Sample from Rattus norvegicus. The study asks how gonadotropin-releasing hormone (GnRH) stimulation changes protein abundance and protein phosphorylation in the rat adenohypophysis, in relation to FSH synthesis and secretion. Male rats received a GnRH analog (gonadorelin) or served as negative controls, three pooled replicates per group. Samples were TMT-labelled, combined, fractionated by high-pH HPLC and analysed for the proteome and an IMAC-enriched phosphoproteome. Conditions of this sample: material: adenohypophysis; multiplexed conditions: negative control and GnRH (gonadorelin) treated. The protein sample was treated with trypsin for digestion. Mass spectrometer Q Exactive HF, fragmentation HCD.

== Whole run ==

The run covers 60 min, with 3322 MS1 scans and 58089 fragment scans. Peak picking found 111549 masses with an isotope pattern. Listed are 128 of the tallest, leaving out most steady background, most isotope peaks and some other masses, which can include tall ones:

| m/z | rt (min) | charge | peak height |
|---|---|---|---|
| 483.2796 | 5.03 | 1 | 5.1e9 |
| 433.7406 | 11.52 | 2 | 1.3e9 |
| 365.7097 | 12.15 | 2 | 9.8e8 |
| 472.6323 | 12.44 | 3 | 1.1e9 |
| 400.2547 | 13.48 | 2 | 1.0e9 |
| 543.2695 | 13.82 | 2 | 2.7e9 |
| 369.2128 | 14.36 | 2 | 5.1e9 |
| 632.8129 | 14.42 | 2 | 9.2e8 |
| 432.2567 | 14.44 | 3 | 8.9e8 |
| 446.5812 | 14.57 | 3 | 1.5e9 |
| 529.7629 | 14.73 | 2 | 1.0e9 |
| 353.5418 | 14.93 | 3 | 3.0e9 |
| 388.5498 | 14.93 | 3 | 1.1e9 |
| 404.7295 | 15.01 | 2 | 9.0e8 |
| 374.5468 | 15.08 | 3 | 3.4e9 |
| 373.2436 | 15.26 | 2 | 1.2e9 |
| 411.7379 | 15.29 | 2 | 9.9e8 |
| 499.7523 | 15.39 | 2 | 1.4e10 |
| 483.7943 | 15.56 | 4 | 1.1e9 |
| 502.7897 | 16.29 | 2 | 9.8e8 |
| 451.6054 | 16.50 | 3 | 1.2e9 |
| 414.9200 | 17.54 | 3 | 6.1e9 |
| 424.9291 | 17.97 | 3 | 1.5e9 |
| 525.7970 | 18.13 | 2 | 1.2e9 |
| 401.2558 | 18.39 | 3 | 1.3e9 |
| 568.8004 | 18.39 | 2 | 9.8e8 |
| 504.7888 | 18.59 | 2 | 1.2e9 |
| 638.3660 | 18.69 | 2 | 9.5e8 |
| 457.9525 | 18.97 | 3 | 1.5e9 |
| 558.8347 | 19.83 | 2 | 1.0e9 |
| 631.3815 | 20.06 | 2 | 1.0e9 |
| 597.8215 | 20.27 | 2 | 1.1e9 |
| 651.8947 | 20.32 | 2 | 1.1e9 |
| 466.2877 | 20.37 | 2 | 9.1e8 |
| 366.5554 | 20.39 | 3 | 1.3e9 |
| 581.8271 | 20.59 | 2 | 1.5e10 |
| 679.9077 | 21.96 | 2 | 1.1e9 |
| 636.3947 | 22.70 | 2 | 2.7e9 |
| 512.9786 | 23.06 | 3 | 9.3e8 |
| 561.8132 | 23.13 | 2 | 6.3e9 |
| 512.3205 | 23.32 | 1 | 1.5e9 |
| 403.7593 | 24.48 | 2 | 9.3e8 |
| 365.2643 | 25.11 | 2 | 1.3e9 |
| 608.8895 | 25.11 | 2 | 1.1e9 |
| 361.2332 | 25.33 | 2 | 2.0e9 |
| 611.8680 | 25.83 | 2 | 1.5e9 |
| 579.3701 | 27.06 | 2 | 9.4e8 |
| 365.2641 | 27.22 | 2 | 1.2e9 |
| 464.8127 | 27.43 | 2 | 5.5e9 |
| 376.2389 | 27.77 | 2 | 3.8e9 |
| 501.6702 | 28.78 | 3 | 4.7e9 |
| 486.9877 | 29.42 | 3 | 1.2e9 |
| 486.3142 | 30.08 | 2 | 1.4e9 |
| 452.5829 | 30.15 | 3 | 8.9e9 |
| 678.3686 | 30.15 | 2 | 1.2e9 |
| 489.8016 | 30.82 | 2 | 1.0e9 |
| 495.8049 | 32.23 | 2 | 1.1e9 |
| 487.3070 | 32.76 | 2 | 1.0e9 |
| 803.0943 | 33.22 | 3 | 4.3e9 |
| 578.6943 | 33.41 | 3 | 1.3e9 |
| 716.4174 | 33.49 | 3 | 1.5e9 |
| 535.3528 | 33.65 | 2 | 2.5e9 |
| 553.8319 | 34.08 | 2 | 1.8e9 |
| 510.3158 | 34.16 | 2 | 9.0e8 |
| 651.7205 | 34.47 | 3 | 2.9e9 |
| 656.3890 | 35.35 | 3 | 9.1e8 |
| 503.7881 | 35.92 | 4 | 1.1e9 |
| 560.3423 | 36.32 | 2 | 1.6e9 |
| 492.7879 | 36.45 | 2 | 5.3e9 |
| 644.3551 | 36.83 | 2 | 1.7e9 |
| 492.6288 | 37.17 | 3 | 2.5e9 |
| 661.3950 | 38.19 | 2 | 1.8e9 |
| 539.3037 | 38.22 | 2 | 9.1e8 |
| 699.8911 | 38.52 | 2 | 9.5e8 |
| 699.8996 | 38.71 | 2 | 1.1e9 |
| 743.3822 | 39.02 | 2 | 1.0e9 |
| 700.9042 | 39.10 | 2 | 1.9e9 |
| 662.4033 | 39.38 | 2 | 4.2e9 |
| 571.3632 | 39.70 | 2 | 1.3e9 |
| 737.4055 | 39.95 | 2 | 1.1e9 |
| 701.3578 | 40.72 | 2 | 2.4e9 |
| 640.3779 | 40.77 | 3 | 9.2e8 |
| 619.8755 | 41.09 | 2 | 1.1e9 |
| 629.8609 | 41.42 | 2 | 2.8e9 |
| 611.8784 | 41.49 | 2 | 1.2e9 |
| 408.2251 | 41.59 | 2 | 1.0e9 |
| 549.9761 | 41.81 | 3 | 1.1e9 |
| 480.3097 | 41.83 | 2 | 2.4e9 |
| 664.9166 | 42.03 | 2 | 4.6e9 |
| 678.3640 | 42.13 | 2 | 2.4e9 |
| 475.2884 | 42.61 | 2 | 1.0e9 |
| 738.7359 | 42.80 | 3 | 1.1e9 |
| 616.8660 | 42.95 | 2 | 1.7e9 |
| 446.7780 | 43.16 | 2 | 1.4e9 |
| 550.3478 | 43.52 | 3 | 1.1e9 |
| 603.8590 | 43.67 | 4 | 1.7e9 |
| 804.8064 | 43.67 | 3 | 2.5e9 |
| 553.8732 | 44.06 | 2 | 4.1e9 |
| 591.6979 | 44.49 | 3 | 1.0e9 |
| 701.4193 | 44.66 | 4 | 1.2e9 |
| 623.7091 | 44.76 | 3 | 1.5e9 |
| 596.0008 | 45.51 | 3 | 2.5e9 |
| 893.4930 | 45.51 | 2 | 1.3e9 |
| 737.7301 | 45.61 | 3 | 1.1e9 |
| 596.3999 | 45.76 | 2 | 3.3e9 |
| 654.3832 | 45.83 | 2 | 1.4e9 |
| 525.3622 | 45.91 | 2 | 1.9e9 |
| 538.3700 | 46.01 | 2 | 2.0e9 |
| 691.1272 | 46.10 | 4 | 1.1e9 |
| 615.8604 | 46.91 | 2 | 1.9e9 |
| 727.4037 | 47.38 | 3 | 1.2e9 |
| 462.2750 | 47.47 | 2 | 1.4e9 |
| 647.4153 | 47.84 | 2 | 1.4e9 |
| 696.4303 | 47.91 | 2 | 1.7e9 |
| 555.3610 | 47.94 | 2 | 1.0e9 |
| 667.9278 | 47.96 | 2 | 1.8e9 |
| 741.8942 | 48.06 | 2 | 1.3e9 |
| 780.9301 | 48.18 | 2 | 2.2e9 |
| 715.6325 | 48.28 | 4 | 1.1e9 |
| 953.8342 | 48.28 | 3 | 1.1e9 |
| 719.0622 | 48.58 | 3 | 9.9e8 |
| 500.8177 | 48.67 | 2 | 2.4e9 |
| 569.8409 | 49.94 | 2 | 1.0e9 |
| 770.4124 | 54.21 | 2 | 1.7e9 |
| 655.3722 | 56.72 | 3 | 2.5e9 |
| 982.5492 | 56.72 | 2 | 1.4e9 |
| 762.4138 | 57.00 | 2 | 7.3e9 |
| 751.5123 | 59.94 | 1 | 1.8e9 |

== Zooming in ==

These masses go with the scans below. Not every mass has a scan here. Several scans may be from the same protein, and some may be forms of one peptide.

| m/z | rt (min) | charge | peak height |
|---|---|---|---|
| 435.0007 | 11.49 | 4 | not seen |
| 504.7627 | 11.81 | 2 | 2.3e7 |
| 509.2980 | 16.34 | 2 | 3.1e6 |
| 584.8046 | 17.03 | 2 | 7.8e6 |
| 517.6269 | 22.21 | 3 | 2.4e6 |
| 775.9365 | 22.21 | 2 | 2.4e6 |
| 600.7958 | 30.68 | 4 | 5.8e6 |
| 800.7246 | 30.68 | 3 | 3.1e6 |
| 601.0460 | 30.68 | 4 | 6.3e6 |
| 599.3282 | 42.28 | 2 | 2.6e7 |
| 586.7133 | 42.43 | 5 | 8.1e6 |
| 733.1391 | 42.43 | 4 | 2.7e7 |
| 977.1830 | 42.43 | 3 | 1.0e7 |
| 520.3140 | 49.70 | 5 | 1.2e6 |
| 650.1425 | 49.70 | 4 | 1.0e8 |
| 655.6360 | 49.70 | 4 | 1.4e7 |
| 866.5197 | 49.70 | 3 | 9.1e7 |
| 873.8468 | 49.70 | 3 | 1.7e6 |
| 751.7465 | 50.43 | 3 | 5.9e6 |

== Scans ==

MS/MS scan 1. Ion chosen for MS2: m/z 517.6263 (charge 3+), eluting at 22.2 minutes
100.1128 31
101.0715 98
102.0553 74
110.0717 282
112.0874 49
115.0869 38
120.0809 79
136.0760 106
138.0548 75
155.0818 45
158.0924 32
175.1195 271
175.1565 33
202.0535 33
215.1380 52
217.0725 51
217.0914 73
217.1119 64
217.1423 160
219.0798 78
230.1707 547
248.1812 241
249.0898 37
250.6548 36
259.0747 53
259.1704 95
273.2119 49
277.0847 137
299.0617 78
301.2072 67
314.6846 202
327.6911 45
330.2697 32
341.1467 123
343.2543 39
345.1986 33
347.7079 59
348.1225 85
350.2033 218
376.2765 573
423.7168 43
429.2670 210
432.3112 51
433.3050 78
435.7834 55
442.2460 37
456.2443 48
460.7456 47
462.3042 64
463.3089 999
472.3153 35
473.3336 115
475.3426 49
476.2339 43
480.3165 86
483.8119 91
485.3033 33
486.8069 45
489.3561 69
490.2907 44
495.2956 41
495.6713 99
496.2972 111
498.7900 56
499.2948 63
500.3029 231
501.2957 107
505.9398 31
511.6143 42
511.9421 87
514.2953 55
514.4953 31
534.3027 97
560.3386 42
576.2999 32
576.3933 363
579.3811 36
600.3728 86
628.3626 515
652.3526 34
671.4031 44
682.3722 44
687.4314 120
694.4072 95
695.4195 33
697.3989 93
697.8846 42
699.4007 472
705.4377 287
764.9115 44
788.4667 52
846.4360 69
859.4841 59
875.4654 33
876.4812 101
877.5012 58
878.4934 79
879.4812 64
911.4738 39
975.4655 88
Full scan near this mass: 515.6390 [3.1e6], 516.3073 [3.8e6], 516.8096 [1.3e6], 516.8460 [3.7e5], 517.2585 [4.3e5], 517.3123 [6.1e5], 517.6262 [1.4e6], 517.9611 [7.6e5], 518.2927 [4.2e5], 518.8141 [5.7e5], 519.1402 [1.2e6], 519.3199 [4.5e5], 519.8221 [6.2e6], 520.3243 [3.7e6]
Fragment ions: 376.2765 = y1 +K[TMT6plex], 463.3089 = y2 +S, 576.3933 = y3 +L, 705.4377 = y4 +E, 301.2072 = b1 +[TMT6plex]-A, 429.2670 = b2 +Q, 500.3029 = b3 +A, 628.3626 = b4 +Q, 699.4007 = b5 +A, 846.4360 = b6 +M[Oxidation], 687.4314 = y4-H2O, 682.3722 = b5-NH3, 273.2119 = a1, 671.4031 = a5, 496.2972 = p-CH4SO+++, 348.1225 = int. AM[Oxidation]E, 101.0715 = Q immonium, 102.0553 = E immonium, 230.1707 = whole tag
Assignment: [TMT6plex]-AQAQAM[Oxidation]ELSK[TMT6plex]
Conf.: firm, 99%
From: PML nuclear body scaffold (Pml, F1M589)

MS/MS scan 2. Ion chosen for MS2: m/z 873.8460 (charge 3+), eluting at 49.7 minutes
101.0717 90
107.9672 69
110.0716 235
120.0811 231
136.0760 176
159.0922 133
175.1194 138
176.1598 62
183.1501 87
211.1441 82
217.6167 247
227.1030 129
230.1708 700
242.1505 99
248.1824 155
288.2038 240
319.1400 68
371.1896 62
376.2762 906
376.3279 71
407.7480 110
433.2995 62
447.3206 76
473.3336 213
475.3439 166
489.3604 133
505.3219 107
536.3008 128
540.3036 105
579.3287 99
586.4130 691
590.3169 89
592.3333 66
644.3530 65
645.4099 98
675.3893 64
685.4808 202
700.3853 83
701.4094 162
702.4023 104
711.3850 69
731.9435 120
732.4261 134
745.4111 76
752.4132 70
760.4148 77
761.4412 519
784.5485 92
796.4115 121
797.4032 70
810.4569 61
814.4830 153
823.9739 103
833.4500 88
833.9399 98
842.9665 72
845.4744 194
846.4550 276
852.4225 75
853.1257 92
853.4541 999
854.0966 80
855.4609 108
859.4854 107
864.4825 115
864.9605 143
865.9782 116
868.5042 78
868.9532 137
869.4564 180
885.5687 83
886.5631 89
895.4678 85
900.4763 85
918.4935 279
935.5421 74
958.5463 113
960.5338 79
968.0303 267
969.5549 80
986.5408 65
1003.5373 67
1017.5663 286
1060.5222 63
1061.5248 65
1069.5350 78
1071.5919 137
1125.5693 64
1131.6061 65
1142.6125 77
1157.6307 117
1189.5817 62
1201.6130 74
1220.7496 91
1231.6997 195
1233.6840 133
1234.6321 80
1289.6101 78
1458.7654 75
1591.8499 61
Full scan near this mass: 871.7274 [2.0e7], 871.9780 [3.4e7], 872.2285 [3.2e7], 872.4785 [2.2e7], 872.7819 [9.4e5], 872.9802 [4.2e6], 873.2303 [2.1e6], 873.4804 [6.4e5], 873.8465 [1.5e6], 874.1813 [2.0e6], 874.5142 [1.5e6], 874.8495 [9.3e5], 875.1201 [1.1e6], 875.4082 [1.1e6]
Fragment ions: 376.2762 = y1 +K[TMT6plex], 489.3604 = y2 +L, 586.4130 = y3 +P, 685.4808 = y4 +V, 784.5485 = y5 +V, 731.9435 = y11++, 1157.6307 = b6, 579.3287 = b6++, 711.3850 = b8++ +E[Cation:Na]L, 833.4500 = b10++ +PF, 868.9532 = b11++ +A, 918.4935 = b12++ +V, 968.0303 = b13++ +V, 1017.5663 = b14++ +V, 120.0811 = F immonium, 230.1708 = whole tag, 869.4564 = b11++ isotope
Assignment: [TMT6plex]-TC[Carbamidomethyl]PK[TMT6plex]PDELPFAVVVPLK[TMT6plex] and a sodium ion in place of a proton (+21.982 Da), position not fixed by the fragments
Conf.: good, 90%
From: Beta-2-glycoprotein 1 (Apoh, A6HK92)

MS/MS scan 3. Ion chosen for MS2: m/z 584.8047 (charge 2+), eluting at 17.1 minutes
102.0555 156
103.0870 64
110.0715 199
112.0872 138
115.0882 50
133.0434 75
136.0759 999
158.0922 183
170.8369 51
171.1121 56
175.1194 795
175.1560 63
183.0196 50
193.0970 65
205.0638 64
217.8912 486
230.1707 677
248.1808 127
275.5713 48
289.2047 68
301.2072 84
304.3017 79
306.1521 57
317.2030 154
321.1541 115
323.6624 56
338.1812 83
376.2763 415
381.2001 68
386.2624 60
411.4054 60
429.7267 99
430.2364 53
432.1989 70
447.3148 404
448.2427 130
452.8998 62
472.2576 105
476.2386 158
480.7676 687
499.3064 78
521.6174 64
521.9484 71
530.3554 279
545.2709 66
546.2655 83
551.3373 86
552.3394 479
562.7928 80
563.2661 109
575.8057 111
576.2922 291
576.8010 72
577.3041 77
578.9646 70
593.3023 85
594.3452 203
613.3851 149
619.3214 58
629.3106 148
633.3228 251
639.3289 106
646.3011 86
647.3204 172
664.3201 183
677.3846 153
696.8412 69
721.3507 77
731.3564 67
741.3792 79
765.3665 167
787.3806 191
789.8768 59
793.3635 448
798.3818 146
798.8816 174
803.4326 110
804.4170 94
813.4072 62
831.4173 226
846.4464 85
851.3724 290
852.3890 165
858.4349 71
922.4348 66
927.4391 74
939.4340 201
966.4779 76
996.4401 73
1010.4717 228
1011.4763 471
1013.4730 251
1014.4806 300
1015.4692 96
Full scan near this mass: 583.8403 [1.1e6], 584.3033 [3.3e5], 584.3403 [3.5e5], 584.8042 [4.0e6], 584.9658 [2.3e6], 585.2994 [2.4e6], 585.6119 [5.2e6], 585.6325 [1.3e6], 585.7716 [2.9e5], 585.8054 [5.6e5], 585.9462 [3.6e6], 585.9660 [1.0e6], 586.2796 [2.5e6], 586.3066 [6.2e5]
Fragment ions: 175.1194 = y1 +R, 338.1812 = y2 +Y, 593.3023 = y5 +GPT, 721.3507 = y6 +Q, 852.3890 = y7 +M, 317.2030 = b1 +[TMT6plex]-S, 448.2427 = b2 +M, 576.2922 = b3 +Q, 633.3228 = b4 +G, 831.4173 = b6 +PT, 158.0922 = y1-NH3, 321.1541 = y2-NH3, 430.2364 = b2-H2O, 813.4072 = b6-H2O, 289.2047 = a1, 575.8057 = p-H2O++, 112.0872 = R-NH3 immonium, 136.0759 = Y immonium, 230.1707 = whole tag
Assignment: [TMT6plex]-SMQGPTYR
Conf.: firm, 98%
From: PML nuclear body scaffold (Pml, F1M589)

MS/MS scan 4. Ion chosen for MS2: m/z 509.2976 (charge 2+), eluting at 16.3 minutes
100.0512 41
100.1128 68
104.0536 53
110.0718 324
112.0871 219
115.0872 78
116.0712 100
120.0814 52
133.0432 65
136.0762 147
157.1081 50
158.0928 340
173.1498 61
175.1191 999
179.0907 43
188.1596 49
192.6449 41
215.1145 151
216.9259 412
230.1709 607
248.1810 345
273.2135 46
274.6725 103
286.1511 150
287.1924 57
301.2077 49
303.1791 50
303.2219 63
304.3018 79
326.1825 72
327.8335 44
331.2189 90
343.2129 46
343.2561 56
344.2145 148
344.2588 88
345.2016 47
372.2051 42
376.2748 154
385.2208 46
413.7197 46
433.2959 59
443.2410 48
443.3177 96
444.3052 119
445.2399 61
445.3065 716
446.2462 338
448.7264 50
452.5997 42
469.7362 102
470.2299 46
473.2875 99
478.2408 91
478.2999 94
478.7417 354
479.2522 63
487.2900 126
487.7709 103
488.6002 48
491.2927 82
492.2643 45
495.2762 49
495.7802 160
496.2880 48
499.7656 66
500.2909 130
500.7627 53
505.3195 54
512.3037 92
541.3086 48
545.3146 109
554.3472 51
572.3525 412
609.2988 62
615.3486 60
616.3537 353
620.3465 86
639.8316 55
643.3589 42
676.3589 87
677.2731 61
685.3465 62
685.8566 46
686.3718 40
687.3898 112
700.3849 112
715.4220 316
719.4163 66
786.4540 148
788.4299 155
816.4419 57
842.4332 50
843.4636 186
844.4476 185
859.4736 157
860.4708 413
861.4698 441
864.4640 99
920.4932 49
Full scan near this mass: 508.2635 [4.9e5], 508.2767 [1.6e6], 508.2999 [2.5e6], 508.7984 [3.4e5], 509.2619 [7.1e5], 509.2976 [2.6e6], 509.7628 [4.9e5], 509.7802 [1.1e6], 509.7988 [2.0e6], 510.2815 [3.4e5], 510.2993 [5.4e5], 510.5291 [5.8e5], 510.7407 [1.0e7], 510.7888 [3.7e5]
Fragment ions: 175.1191 = y1 +R, 303.1791 = y3 +AG, 473.2875 = y5 +AV, 572.3525 = y6 +V, 687.3898 = y7 +D, 331.2189 = b1 +[TMT6plex]-T, 446.2462 = b2 +D, 545.3146 = b3 +V, 616.3537 = b4 +A, 715.4220 = b5 +V, 786.4540 = b6 +A, 157.1081 = y1-H2O, 158.0928 = y1-NH3, 215.1145 = y2-NH3, 286.1511 = y3-NH3, 385.2208 = y4-NH3, 303.2219 = a1, 500.2909 = p-H2O++, 112.0871 = R-NH3 immonium, 230.1709 = whole tag
Assignment: [TMT6plex]-TDVAVAGR
Conf.: firm, 99%
From: PML nuclear body scaffold (Pml, F1M589)

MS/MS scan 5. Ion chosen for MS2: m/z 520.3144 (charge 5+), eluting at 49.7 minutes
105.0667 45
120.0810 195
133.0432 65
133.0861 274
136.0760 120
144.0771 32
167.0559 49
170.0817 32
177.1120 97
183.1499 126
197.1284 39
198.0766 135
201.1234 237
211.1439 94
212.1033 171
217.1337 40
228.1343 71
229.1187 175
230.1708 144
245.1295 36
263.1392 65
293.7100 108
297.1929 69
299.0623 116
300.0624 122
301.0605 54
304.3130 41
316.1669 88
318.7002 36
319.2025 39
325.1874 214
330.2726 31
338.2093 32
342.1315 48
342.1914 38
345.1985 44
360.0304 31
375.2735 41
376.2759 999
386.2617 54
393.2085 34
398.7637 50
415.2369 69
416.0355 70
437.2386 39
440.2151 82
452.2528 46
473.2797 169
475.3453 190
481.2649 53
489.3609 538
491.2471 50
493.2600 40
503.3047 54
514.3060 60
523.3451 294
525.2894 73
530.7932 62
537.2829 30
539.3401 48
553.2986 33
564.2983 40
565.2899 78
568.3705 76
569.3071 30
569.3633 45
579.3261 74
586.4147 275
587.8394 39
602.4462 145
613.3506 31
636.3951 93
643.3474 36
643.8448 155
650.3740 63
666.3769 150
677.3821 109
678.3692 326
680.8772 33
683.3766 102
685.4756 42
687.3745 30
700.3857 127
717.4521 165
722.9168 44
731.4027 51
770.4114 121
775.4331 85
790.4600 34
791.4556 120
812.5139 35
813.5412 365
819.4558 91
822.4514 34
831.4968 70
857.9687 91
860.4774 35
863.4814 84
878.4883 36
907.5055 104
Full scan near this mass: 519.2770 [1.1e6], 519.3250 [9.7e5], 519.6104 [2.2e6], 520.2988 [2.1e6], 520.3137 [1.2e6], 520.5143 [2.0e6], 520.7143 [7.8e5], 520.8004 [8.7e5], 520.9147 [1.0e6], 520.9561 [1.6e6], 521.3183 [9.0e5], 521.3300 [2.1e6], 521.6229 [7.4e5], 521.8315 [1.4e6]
Relative to scan 2, this peptide measures about 21.98 Da lighter. Shared peaks include that scan's b6++, y1, y2, y3 and y4. Moved by the same mass, divided by the ion's charge: scan 2's b8++ to 700.3857, b10++ to 822.4514, b11++ to 857.9687, b12++ to 907.5055.
Fragment ions: 376.2759 = y1 +K[TMT6plex], 489.3609 = y2 +L, 586.4147 = y3 +P, 293.7100 = y3++, 685.4756 = y4 +V, 491.2471 = b2 +[TMT6plex]-TC[Carbamidomethyl], 473.2797 = b4++ +PK[TMT6plex], 579.3261 = b6++ +PD, 643.8448 = b7++ +E, 700.3857 = b8++ +L, 822.4514 = b10++ +PF, 857.9687 = b11++ +A, 907.5055 = b12++ +V, 316.1669 = int. PFA, 342.1315 = int. PDE, 415.2369 = int. PFAV, 514.3060 = int. PFAVV, 120.0810 = F immonium, 133.0432 = C(cam) immonium, 230.1708 = whole tag
Assignment: [TMT6plex]-TC[Carbamidomethyl]PK[TMT6plex]PDELPFAVVVPLK[TMT6plex]
Conf.: firm, 99%
From: Beta-2-glycoprotein 1 (Apoh, A6HK92)

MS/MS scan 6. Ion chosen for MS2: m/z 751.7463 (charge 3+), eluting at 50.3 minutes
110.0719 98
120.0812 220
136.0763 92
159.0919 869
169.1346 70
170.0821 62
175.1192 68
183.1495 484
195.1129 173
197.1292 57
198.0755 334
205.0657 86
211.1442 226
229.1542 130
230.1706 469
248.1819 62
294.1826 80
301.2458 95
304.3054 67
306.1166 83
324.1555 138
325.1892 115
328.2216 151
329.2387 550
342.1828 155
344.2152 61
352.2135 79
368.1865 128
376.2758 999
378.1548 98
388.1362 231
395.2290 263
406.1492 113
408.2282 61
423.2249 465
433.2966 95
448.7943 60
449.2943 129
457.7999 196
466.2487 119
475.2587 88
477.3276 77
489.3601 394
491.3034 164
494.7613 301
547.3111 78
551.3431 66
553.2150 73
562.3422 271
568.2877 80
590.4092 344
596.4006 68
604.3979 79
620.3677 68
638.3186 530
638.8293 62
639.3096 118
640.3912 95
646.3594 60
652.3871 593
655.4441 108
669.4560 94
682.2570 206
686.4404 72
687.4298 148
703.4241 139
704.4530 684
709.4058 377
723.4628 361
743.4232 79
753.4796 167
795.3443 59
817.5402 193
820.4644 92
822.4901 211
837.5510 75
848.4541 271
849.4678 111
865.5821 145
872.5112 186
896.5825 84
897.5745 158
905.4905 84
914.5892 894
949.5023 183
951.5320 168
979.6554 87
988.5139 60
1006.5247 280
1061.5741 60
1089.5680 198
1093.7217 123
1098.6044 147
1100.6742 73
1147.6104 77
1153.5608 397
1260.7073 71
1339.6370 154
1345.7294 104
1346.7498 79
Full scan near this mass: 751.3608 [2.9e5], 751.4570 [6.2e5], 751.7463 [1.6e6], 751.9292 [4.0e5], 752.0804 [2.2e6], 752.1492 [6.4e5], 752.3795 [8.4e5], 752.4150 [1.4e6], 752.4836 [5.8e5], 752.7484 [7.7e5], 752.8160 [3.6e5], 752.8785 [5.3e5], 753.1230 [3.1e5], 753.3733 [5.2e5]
Fragment ions: 376.2758 = y1 +K[TMT6plex], 489.3601 = y2 +L, 590.4092 = y3 +T, 704.4530 = y4 +N, 817.5402 = y5 +I, 914.5892 = y6 +P, 457.7999 = y6++, 1100.6742 = y7 +W, 638.3186 = b3 +[TMT6plex]-FTC[Carbamidomethyl], 848.4541 = b5 +PL, 949.5023 = b6 +T, 1006.5247 = b7 +G, 1153.5608 = b8 +M[Oxidation], 1339.6370 = b9 +W, 686.4404 = y4-H2O, 687.4298 = y4-NH3, 344.2152 = y4-NH3++, 896.5825 = y6-H2O, 448.7943 = y6-H2O++, 988.5139 = b7-H2O, 1089.5680 = b8-CH4SO, 820.4644 = a5, 325.1892 = int. PIN, 120.0812 = F immonium, 159.0919 = W immonium, 230.1706 = whole tag
Assignment: [TMT6plex]-FTC[Carbamidomethyl]PLTGM[Oxidation]WPINTLK[TMT6plex]
Conf.: firm, 99%
From: Beta-2-glycoprotein 1 (Apoh, A6HK92)

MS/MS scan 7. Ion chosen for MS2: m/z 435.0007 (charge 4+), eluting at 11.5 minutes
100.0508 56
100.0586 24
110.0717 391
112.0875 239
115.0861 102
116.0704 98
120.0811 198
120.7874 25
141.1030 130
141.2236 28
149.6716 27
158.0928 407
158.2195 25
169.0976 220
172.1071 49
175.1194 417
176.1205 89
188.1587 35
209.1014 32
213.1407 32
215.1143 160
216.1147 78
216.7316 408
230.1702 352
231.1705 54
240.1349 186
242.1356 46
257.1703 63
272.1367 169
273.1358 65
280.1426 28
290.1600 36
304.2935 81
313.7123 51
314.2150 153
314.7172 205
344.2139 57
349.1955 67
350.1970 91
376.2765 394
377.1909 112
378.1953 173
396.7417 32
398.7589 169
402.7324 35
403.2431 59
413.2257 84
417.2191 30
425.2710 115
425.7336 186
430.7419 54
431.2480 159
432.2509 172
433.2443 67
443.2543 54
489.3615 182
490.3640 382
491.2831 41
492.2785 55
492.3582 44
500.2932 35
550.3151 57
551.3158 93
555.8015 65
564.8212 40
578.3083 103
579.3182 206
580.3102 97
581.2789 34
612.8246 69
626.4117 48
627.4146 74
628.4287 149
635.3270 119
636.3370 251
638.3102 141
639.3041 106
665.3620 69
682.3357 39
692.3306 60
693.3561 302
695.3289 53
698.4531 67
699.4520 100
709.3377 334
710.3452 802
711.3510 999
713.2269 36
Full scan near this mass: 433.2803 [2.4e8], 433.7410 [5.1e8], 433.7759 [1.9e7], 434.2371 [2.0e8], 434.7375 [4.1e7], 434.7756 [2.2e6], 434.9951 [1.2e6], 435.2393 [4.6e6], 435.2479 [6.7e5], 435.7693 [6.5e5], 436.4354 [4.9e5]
Fragment ions: none made
Assignment: unknown

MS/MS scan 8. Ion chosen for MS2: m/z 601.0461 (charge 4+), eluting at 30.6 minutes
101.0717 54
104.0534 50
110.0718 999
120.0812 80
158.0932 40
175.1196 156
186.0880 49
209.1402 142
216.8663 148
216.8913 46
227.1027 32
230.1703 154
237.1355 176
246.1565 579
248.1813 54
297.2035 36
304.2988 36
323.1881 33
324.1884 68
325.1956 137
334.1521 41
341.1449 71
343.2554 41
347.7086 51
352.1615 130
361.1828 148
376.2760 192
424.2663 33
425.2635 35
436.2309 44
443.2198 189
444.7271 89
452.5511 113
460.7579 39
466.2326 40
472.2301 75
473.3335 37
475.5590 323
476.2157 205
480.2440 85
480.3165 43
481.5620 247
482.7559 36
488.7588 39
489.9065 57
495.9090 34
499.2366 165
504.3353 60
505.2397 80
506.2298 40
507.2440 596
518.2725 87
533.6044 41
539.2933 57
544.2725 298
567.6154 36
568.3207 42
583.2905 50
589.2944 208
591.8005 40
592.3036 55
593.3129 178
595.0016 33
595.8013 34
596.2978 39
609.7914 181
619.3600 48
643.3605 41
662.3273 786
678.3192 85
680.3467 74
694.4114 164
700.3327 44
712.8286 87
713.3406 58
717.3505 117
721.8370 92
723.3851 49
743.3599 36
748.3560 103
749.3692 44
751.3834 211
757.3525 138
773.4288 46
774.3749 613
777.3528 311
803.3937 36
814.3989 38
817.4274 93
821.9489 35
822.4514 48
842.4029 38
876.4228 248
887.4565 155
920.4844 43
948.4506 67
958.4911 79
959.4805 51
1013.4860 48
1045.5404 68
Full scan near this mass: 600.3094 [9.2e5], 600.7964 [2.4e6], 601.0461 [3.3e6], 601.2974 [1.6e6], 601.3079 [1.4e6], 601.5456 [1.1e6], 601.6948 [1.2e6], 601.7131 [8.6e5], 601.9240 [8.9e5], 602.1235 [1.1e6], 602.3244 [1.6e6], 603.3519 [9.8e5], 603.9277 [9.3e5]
Fragment ions: 175.1196 = y1 +R, 246.1565 = y2 +A, 361.1828 = y3 +D, 476.2157 = y4 +D, 589.2944 = y5 +L, 717.3505 = y6 +Q, 774.3749 = y7 +G, 887.4565 = y8 +I, 958.4911 = y9 +A, 1045.5404 = y10 +S, 591.8005 = y11++ +H, 593.3129 = b3 +[TMT6plex]-TFD, 680.3467 = b4 +S, 751.3834 = b5 +A, 444.7271 = b6++ +H, 959.4805 = b7 +A, 480.2440 = b7++, 544.2725 = b8++ +Q, 609.7914 = b9++ +M, 678.3192 = b10++ +H, 452.5511 = b10+++, 721.8370 = b11++ +S, 481.5620 = b11+++, 757.3525 = b12++ +A, 505.2397 = b12+++, 842.4029 = b14++ +IG, 158.0932 = y1-NH3, 700.3327 = y6-NH3, 583.2905 = y11-NH3++, 662.3273 = b4-H2O, 712.8286 = b11-H2O++, 748.3560 = b12-H2O++, 723.3851 = a5, 596.2978 = p-H2O++++, 186.0880 = int. GQ, 101.0717 = Q immonium, 104.0534 = M immonium, 110.0718 = H immonium, 120.0812 = F immonium, 230.1703 = whole tag, 592.3036 = y11++ isotope
Assignment: [TMT6plex]-TFDSAHAQMHSAIGQLDDAR isolated at M+1
Conf.: firm, 99%
From: PML nuclear body scaffold (Pml, F1M589)

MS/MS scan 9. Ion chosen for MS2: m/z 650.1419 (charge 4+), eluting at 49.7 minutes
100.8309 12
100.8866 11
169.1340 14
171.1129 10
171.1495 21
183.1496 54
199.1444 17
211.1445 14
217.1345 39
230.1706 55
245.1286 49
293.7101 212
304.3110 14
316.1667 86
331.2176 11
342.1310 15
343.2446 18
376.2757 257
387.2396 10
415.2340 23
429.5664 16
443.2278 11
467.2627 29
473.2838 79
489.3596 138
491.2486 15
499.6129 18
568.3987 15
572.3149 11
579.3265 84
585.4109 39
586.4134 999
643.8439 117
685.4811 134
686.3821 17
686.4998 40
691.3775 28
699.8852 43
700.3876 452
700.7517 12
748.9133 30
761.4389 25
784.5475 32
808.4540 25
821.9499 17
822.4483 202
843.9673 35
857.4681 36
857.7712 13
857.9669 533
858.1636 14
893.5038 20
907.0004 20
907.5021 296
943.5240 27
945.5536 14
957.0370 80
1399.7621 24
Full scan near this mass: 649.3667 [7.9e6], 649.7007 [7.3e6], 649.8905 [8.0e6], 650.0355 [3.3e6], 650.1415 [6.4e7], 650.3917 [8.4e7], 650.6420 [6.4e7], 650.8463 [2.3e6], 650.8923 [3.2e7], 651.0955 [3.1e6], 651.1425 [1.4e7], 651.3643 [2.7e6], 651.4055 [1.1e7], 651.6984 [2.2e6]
Same neutral mass as scan 5, at another charge and at about the same time. Recurring here: scan 5's b10++, b11++, b12++, y1, y2, y3, y3++ and y4.
Fragment ions: 376.2757 = y1 +K[TMT6plex], 489.3596 = y2 +L, 586.4134 = y3 +P, 293.7101 = y3++, 685.4811 = y4 +V, 343.2446 = y4++, 784.5475 = y5 +V, 331.2176 = b1 +[TMT6plex]-T, 491.2486 = b2 +C[Carbamidomethyl], 945.5536 = b4 +PK[TMT6plex], 473.2838 = b4++, 579.3265 = b6++ +PD, 643.8439 = b7++ +E, 1399.7621 = b8 +L, 700.3876 = b8++, 748.9133 = b9++ +P, 822.4483 = b10++ +F, 857.9669 = b11++ +A, 907.5021 = b12++ +V, 957.0370 = b13++ +V, 568.3987 = y3-H2O, 691.3775 = b8-H2O++, 171.1129 = int. AV, 171.1495 = int. VV-CO, 183.1496 = int. LP-CO, 199.1444 = int. VV, 211.1445 = int. LP, 217.1345 = int. PF-CO, 245.1286 = int. PF, 316.1667 = int. PFA, 342.1310 = int. PDE, 415.2340 = int. PFAV, 230.1706 = whole tag
Assignment: [TMT6plex]-TC[Carbamidomethyl]PK[TMT6plex]PDELPFAVVVPLK[TMT6plex]
Conf.: firm, 99%
From: Beta-2-glycoprotein 1 (Apoh, A6HK92)

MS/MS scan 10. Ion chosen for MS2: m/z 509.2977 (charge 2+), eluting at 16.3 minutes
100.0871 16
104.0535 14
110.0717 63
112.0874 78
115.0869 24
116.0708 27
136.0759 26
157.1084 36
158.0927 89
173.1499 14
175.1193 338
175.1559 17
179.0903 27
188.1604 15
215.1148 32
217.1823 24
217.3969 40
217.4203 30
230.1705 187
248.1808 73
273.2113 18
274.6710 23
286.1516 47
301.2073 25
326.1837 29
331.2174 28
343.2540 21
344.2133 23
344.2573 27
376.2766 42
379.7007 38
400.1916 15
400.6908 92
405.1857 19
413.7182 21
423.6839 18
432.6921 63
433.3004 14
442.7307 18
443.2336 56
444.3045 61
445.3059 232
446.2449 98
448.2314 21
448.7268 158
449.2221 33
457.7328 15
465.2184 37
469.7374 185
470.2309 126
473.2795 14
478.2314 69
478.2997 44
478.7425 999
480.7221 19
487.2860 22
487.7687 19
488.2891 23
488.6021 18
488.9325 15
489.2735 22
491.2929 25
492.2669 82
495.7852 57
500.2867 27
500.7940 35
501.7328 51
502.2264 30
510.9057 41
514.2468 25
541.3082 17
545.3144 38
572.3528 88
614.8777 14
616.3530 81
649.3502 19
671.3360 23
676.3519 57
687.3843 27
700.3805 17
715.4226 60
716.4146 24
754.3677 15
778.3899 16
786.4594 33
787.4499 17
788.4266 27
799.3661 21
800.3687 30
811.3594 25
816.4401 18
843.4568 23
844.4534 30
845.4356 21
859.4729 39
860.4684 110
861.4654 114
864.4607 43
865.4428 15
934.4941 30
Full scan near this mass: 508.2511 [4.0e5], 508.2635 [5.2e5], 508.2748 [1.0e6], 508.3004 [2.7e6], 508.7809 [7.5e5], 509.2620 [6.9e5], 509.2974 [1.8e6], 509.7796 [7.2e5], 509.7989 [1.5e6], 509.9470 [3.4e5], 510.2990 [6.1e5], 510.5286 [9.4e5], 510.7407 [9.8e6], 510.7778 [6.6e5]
Same precursor as scan 4 and at about the same time. Recurring here: that scan's b3, b4, b5, b6, y1, y5, y6 and y7.
Fragment ions: 175.1193 = y1 +R, 473.2795 = y5, 572.3528 = y6 +V, 687.3843 = y7 +D, 331.2174 = b1 +[TMT6plex]-T, 446.2449 = b2 +D, 545.3144 = b3 +V, 616.3530 = b4 +A, 715.4226 = b5 +V, 786.4594 = b6 +A, 157.1084 = y1-H2O, 158.0927 = y1-NH3, 215.1148 = y2-NH3, 286.1516 = y3-NH3, 500.2867 = p-H2O++, 112.0874 = R-NH3 immonium, 230.1705 = whole tag
Assignment: [TMT6plex]-TDVAVAGR
Conf.: firm, 99%
From: PML nuclear body scaffold (Pml, F1M589)

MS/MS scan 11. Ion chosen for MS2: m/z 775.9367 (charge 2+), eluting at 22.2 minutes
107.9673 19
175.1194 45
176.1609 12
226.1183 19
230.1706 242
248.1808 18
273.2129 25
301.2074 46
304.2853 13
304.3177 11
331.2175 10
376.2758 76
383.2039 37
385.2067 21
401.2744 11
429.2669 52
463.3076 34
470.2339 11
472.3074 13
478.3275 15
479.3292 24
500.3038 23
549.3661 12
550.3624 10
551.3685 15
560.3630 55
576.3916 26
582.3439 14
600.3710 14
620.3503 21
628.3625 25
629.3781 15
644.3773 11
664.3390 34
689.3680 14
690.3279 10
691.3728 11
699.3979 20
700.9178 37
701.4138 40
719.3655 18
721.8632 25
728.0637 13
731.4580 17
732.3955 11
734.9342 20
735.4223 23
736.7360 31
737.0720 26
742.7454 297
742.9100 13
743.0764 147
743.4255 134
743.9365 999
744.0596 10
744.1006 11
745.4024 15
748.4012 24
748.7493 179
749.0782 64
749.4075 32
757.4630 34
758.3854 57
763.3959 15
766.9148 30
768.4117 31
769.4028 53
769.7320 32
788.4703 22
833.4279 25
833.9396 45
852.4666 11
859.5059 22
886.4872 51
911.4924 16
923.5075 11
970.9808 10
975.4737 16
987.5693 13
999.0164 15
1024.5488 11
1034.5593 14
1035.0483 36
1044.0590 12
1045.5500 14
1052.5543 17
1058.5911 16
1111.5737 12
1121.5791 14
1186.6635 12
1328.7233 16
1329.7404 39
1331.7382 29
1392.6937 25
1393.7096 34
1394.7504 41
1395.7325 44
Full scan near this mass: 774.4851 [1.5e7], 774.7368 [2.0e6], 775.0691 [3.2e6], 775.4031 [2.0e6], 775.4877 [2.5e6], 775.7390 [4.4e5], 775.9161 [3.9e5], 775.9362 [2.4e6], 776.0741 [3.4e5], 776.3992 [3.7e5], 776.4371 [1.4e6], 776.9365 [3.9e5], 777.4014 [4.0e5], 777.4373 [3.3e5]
Same neutral mass as scan 1, at another charge and at about the same time. The peaks in common include scan 1's b1, b2, b3, b4, b5, y1, y2 and y3.
Fragment ions: 376.2758 = y1 +K[TMT6plex], 463.3076 = y2 +S, 576.3916 = y3 +L, 852.4666 = y5 +M[Oxidation]E, 923.5075 = y6 +A, 301.2074 = b1 +[TMT6plex]-A, 429.2669 = b2 +Q, 500.3038 = b3 +A, 628.3625 = b4 +Q, 699.3979 = b5 +A, 975.4737 = b7 +M[Oxidation]E, 788.4703 = y5-CH4SO, 859.5059 = y6-CH4SO, 987.5693 = y7-CH4SO, 1186.6635 = y9-CH4SO, 273.2129 = a1, 401.2744 = a2, 472.3074 = a3, 600.3710 = a4, 743.9365 = p-CH4SO++, 230.1706 = whole tag
Assignment: [TMT6plex]-AQAQAM[Oxidation]ELSK[TMT6plex]
Conf.: good, 90%
From: PML nuclear body scaffold (Pml, F1M589)

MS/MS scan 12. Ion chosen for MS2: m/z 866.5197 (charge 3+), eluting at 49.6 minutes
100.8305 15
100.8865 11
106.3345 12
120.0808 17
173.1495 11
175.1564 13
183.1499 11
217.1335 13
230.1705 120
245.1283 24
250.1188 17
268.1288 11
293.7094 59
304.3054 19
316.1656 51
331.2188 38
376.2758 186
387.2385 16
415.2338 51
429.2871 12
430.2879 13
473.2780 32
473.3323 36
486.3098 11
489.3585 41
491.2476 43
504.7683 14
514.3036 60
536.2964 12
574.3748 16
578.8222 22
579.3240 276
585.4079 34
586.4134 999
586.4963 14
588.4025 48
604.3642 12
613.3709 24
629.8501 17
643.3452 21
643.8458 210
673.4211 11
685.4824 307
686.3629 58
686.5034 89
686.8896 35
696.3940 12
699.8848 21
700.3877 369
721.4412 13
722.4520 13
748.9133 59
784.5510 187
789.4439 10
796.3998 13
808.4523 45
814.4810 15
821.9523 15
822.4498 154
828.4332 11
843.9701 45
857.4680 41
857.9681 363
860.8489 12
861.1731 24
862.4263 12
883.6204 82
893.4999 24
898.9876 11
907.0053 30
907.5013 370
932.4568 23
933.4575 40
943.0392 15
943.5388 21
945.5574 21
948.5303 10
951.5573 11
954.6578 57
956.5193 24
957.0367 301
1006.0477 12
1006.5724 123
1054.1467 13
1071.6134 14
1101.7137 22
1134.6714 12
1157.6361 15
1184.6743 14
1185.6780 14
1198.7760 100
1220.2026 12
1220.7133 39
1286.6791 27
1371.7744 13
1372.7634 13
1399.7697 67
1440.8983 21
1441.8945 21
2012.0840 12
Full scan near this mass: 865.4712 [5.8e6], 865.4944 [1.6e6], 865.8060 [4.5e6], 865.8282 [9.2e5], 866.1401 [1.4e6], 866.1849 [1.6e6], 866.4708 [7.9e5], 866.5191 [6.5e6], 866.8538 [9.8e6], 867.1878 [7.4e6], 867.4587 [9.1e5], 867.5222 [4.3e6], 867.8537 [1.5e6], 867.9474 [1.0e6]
The same neutral mass as scan 9, in a different charge state and at about the same time. The peaks in common include that scan's b12++, b13++, y1, y2, y3, y3++, y4 and y5.
Fragment ions: 376.2758 = y1 +K[TMT6plex], 489.3585 = y2 +L, 586.4134 = y3 +P, 293.7094 = y3++, 685.4824 = y4 +V, 784.5510 = y5 +V, 883.6204 = y6 +V, 954.6578 = y7 +A, 1198.7760 = y9 +PF, 1440.8983 = y11 +EL, 1054.1467 = y15++, 331.2188 = b1 +[TMT6plex]-T, 491.2476 = b2 +C[Carbamidomethyl], 945.5574 = b4 +PK[TMT6plex], 1157.6361 = b6 +PD, 579.3240 = b6++, 1286.6791 = b7 +E, 643.8458 = b7++, 1399.7697 = b8 +L, 700.3877 = b8++, 748.9133 = b9++ +P, 822.4498 = b10++ +F, 857.9681 = b11++ +A, 907.5013 = b12++ +V, 957.0367 = b13++ +V, 1006.5724 = b14++ +V, 898.9876 = b12-NH3++, 948.5303 = b13-NH3++, 1371.7744 = a8, 860.8489 = p-NH3+++, 217.1335 = int. PF-CO, 245.1283 = int. PF, 316.1656 = int. PFA, 415.2338 = int. PFAV, 514.3036 = int. PFAVV, 613.3709 = int. PFAVVV, 120.0808 = F immonium, 230.1705 = whole tag, 1441.8945 = y11 isotope
Assignment: [TMT6plex]-TC[Carbamidomethyl]PK[TMT6plex]PDELPFAVVVPLK[TMT6plex]
Conf.: firm, 99%
From: Beta-2-glycoprotein 1 (Apoh, A6HK92)

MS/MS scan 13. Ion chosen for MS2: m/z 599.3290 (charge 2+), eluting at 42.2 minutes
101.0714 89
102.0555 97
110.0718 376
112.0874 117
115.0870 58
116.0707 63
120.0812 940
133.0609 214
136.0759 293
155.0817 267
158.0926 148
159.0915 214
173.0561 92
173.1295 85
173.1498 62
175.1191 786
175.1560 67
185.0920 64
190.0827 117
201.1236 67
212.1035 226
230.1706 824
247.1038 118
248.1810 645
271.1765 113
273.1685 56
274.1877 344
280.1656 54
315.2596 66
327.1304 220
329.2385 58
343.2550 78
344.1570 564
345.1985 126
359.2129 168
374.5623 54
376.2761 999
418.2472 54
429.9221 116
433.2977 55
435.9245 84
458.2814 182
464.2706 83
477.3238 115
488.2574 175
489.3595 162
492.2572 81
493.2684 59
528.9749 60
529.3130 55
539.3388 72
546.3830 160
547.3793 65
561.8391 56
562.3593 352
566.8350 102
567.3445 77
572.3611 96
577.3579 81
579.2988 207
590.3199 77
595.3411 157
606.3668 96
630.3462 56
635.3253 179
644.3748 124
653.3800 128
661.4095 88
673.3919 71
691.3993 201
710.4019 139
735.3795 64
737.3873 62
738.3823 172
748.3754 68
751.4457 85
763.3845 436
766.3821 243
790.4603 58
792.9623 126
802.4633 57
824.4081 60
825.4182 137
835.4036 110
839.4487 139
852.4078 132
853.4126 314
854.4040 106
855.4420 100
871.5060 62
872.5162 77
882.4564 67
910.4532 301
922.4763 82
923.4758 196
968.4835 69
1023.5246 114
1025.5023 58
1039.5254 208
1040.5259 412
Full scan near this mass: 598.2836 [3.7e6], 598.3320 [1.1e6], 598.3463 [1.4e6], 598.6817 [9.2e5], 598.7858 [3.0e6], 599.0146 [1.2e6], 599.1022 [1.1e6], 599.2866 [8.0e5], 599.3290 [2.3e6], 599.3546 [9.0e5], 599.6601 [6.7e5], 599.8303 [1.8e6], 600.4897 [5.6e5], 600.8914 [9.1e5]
Fragment ions: 175.1191 = y1 +R, 710.4019 = y5, 839.4487 = y6 +E, 359.2129 = b1 +[TMT6plex]-E, 488.2574 = b2 +E, 635.3253 = b3 +F, 763.3845 = b4 +Q, 910.4532 = b5 +F, 158.0926 = y1-NH3, 271.1765 = y2-NH3, 418.2472 = y3-NH3, 882.4564 = a5, 590.3199 = p-H2O++, 101.0714 = Q immonium, 102.0555 = E immonium, 112.0874 = R-NH3 immonium, 120.0812 = F immonium, 230.1706 = whole tag
Assignment: [TMT6plex]-EEFQFLR
Conf.: fair, 80%
Not ruled out: other [speculative, 20%]
From: PML nuclear body scaffold (Pml, F1M589), if the peptide is right

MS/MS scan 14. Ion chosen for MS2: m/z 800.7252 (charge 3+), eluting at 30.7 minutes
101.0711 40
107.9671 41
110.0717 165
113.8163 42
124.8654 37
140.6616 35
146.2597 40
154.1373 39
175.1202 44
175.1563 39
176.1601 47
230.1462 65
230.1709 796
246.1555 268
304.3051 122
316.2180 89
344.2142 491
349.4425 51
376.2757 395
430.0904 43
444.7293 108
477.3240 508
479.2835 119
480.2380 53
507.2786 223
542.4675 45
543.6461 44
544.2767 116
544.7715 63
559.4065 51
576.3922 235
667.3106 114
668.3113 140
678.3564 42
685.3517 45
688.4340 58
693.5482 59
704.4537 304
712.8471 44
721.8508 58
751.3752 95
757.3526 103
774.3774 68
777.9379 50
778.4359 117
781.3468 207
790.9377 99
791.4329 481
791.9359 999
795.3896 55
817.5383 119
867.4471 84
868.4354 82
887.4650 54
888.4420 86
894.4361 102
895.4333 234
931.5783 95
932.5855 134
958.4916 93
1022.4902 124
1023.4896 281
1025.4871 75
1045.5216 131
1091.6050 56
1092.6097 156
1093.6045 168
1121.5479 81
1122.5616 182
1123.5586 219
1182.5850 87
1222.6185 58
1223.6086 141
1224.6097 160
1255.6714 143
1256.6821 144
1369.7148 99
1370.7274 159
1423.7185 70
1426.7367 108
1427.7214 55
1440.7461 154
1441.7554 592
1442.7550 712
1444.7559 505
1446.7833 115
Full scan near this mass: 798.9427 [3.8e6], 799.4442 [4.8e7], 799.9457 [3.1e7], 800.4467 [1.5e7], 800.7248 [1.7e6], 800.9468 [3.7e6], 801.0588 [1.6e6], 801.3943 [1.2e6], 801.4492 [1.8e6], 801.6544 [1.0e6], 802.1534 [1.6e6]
Fragment ions: 175.1202 = y1 +R, 246.1555 = y2 +A, 774.3774 = y7, 887.4650 = y8 +I, 958.4916 = y9 +A, 1045.5216 = y10 +S, 1182.5850 = y11 +H, 751.3752 = b5, 888.4420 = b6 +H, 444.7293 = b6++, 480.2380 = b7++ +A, 544.2767 = b8++ +Q, 721.8508 = b11++ +MHS, 757.3526 = b12++ +A, 712.8471 = y13-NH3++, 895.4333 = y17-H2O++, 101.0711 = Q immonium, 110.0717 = H immonium, 230.1709 = whole tag
Assignment: [TMT6plex]-TFDSAHAQMHSAIGQLDDAR
Conf.: good, 90%
From: PML nuclear body scaffold (Pml, F1M589)
Looks chimeric with: [TMT6plex]-NYC[Carbamidomethyl]NIQVTK[TMT6plex]/2 at m/z 799.44, with 376.2757 = y1, 477.3240 = y2, 507.2786 = b2, 576.3922 = y3, 667.3106 = b3, 704.4537 = y4, 781.3468 = b4, 817.5383 = y5, 894.4361 = b5, 931.5783 = y6, 1022.4902 = b6, 1091.6050 = y7

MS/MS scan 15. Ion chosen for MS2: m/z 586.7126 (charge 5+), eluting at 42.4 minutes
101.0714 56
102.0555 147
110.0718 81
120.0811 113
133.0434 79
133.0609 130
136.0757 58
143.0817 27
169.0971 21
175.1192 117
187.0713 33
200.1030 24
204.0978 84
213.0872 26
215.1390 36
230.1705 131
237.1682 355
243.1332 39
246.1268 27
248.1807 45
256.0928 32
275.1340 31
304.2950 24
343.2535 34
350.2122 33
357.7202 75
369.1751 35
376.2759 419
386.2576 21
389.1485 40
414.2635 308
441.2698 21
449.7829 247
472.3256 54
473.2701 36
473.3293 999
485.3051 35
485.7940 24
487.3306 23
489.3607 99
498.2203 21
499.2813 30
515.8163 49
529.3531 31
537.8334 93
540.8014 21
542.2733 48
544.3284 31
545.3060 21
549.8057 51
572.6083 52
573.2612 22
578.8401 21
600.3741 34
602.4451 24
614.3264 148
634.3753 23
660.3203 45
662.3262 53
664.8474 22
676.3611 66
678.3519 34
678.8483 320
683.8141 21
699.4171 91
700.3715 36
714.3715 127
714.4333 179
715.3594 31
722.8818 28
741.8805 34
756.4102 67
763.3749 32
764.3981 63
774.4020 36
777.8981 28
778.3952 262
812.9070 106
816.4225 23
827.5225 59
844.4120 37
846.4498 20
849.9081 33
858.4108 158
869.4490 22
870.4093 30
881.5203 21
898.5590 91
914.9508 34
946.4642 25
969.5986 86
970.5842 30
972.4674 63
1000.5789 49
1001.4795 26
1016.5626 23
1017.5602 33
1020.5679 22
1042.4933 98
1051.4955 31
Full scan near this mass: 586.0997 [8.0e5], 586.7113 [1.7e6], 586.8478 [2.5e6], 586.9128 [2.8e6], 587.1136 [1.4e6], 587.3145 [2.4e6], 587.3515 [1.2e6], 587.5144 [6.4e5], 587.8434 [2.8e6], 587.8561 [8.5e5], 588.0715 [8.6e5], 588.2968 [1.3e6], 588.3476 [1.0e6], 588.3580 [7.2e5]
Fragment ions: 376.2759 = y1 +K[TMT6plex], 473.3293 = y2 +P, 237.1682 = y2++, 499.2813 = b4++, 549.8057 = b5++ +T, 614.3264 = b6++ +E, 678.8483 = b7++ +E, 714.3715 = b8++ +A, 778.3952 = b9++ +Q, 858.4108 = b10++ +C[Carbamidomethyl], 914.9508 = b11++ +I, 972.4674 = b12++ +D, 1051.4955 = b14++ +GT, 540.8014 = b5-H2O++, 1042.4933 = b14-H2O++, 200.1030 = int. AQ, 215.1390 = int. TI, 243.1332 = int. IE, 389.1485 = int. C[Carbamidomethyl]ID, 101.0714 = Q immonium, 102.0555 = E immonium, 133.0434 = C(cam) immonium, 136.0757 = Y immonium, 230.1705 = whole tag
Assignment: [TMT6plex]-K[TMT6plex]C[Carbamidomethyl]SYTEEAQC[Carbamidomethyl]IDGTIEIPK[TMT6plex]
Conf.: firm, 99%
From: Beta-2-glycoprotein 1 (Apoh, A6HK92)

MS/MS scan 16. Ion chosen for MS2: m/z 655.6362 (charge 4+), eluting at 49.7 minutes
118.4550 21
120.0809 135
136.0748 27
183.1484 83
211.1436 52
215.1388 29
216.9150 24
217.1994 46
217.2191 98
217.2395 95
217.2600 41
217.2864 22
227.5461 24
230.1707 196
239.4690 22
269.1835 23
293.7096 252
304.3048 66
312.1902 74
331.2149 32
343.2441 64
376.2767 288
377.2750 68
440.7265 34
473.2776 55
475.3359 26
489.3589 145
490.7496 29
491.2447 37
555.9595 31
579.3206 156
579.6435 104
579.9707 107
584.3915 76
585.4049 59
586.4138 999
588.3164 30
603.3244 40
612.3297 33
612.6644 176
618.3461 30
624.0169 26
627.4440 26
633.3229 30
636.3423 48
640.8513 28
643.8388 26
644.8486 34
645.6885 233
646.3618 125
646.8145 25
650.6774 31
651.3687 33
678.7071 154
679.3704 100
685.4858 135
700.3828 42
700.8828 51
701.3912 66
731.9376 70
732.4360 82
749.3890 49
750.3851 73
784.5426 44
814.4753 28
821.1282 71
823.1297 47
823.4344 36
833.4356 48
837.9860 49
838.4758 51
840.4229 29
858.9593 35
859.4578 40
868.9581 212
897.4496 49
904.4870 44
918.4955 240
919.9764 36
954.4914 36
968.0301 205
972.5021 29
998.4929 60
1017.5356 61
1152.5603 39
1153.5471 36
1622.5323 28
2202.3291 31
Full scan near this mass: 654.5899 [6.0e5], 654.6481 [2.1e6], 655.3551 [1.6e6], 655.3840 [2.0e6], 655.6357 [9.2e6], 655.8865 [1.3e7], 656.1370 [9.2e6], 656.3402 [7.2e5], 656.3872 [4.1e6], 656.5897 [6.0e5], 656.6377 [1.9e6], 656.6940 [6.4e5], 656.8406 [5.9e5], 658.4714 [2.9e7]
Same neutral mass and time as scan 2, whose b11++, b12++, b13++, y2, y3, y4, y5 and y11++ recur. So this is probably the same peptide, although on its own this scan gives no match.
Fragment ions: none made
Assignment: no confident match

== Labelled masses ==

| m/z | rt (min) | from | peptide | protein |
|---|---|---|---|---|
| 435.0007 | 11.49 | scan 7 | no label | - |
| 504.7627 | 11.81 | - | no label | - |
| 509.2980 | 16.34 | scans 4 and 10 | [TMT6plex]-TDVAVAGR | Pml |
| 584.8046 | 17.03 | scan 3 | [TMT6plex]-SMQGPTYR | Pml |
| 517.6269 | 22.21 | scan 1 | [TMT6plex]-AQAQAM[Oxidation]ELSK[TMT6plex] | Pml |
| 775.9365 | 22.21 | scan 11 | [TMT6plex]-AQAQAM[Oxidation]ELSK[TMT6plex] | Pml |
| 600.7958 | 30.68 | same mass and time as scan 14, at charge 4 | [TMT6plex]-TFDSAHAQMHSAIGQLDDAR | Pml |
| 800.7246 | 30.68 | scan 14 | [TMT6plex]-TFDSAHAQMHSAIGQLDDAR | Pml |
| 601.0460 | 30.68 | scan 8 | [TMT6plex]-TFDSAHAQMHSAIGQLDDAR isolated at M+1 | Pml |
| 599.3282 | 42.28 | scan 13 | [TMT6plex]-EEFQFLR (uncertain) | Pml, if the peptide is right |
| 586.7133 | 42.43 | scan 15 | [TMT6plex]-K[TMT6plex]C[Carbamidomethyl]SYTEEAQC[Carbamidomethyl]IDGTIEIPK[TMT6plex] | Apoh |
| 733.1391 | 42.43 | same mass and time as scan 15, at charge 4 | [TMT6plex]-K[TMT6plex]C[Carbamidomethyl]SYTEEAQC[Carbamidomethyl]IDGTIEIPK[TMT6plex] | Apoh |
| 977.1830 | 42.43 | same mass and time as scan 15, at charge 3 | [TMT6plex]-K[TMT6plex]C[Carbamidomethyl]SYTEEAQC[Carbamidomethyl]IDGTIEIPK[TMT6plex] | Apoh |
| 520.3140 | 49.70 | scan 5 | [TMT6plex]-TC[Carbamidomethyl]PK[TMT6plex]PDELPFAVVVPLK[TMT6plex] | Apoh |
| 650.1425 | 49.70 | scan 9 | [TMT6plex]-TC[Carbamidomethyl]PK[TMT6plex]PDELPFAVVVPLK[TMT6plex] | Apoh |
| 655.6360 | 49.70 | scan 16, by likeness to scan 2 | [TMT6plex]-TC[Carbamidomethyl]PK[TMT6plex]PDELPFAVVVPLK[TMT6plex] and a sodium ion in place of a proton (+21.982 Da), position not fixed by the fragments | Apoh |
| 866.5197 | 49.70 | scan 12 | [TMT6plex]-TC[Carbamidomethyl]PK[TMT6plex]PDELPFAVVVPLK[TMT6plex] | Apoh |
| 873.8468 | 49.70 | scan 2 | [TMT6plex]-TC[Carbamidomethyl]PK[TMT6plex]PDELPFAVVVPLK[TMT6plex], carrying a sodium ion in place of a proton (+21.982 Da) at an undetermined site | Apoh |
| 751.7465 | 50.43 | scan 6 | [TMT6plex]-FTC[Carbamidomethyl]PLTGM[Oxidation]WPINTLK[TMT6plex] | Apoh |

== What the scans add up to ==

- Scans 1, 3, 4, 8, 10, 11 and 14: 4 peptides of PML nuclear body scaffold (Pml, F1M589). These scans cover residues 274-293, 415-422, 481-490 and 512-519 of its 934 residues. Scan 13 may belong here too.
- Scans 2, 5, 6, 9, 12 and 15: 3 peptides of Beta-2-glycoprotein 1 (Apoh, A6HK92). These scans cover residues 22-38, 64-78 and 306-324 of its 345 residues.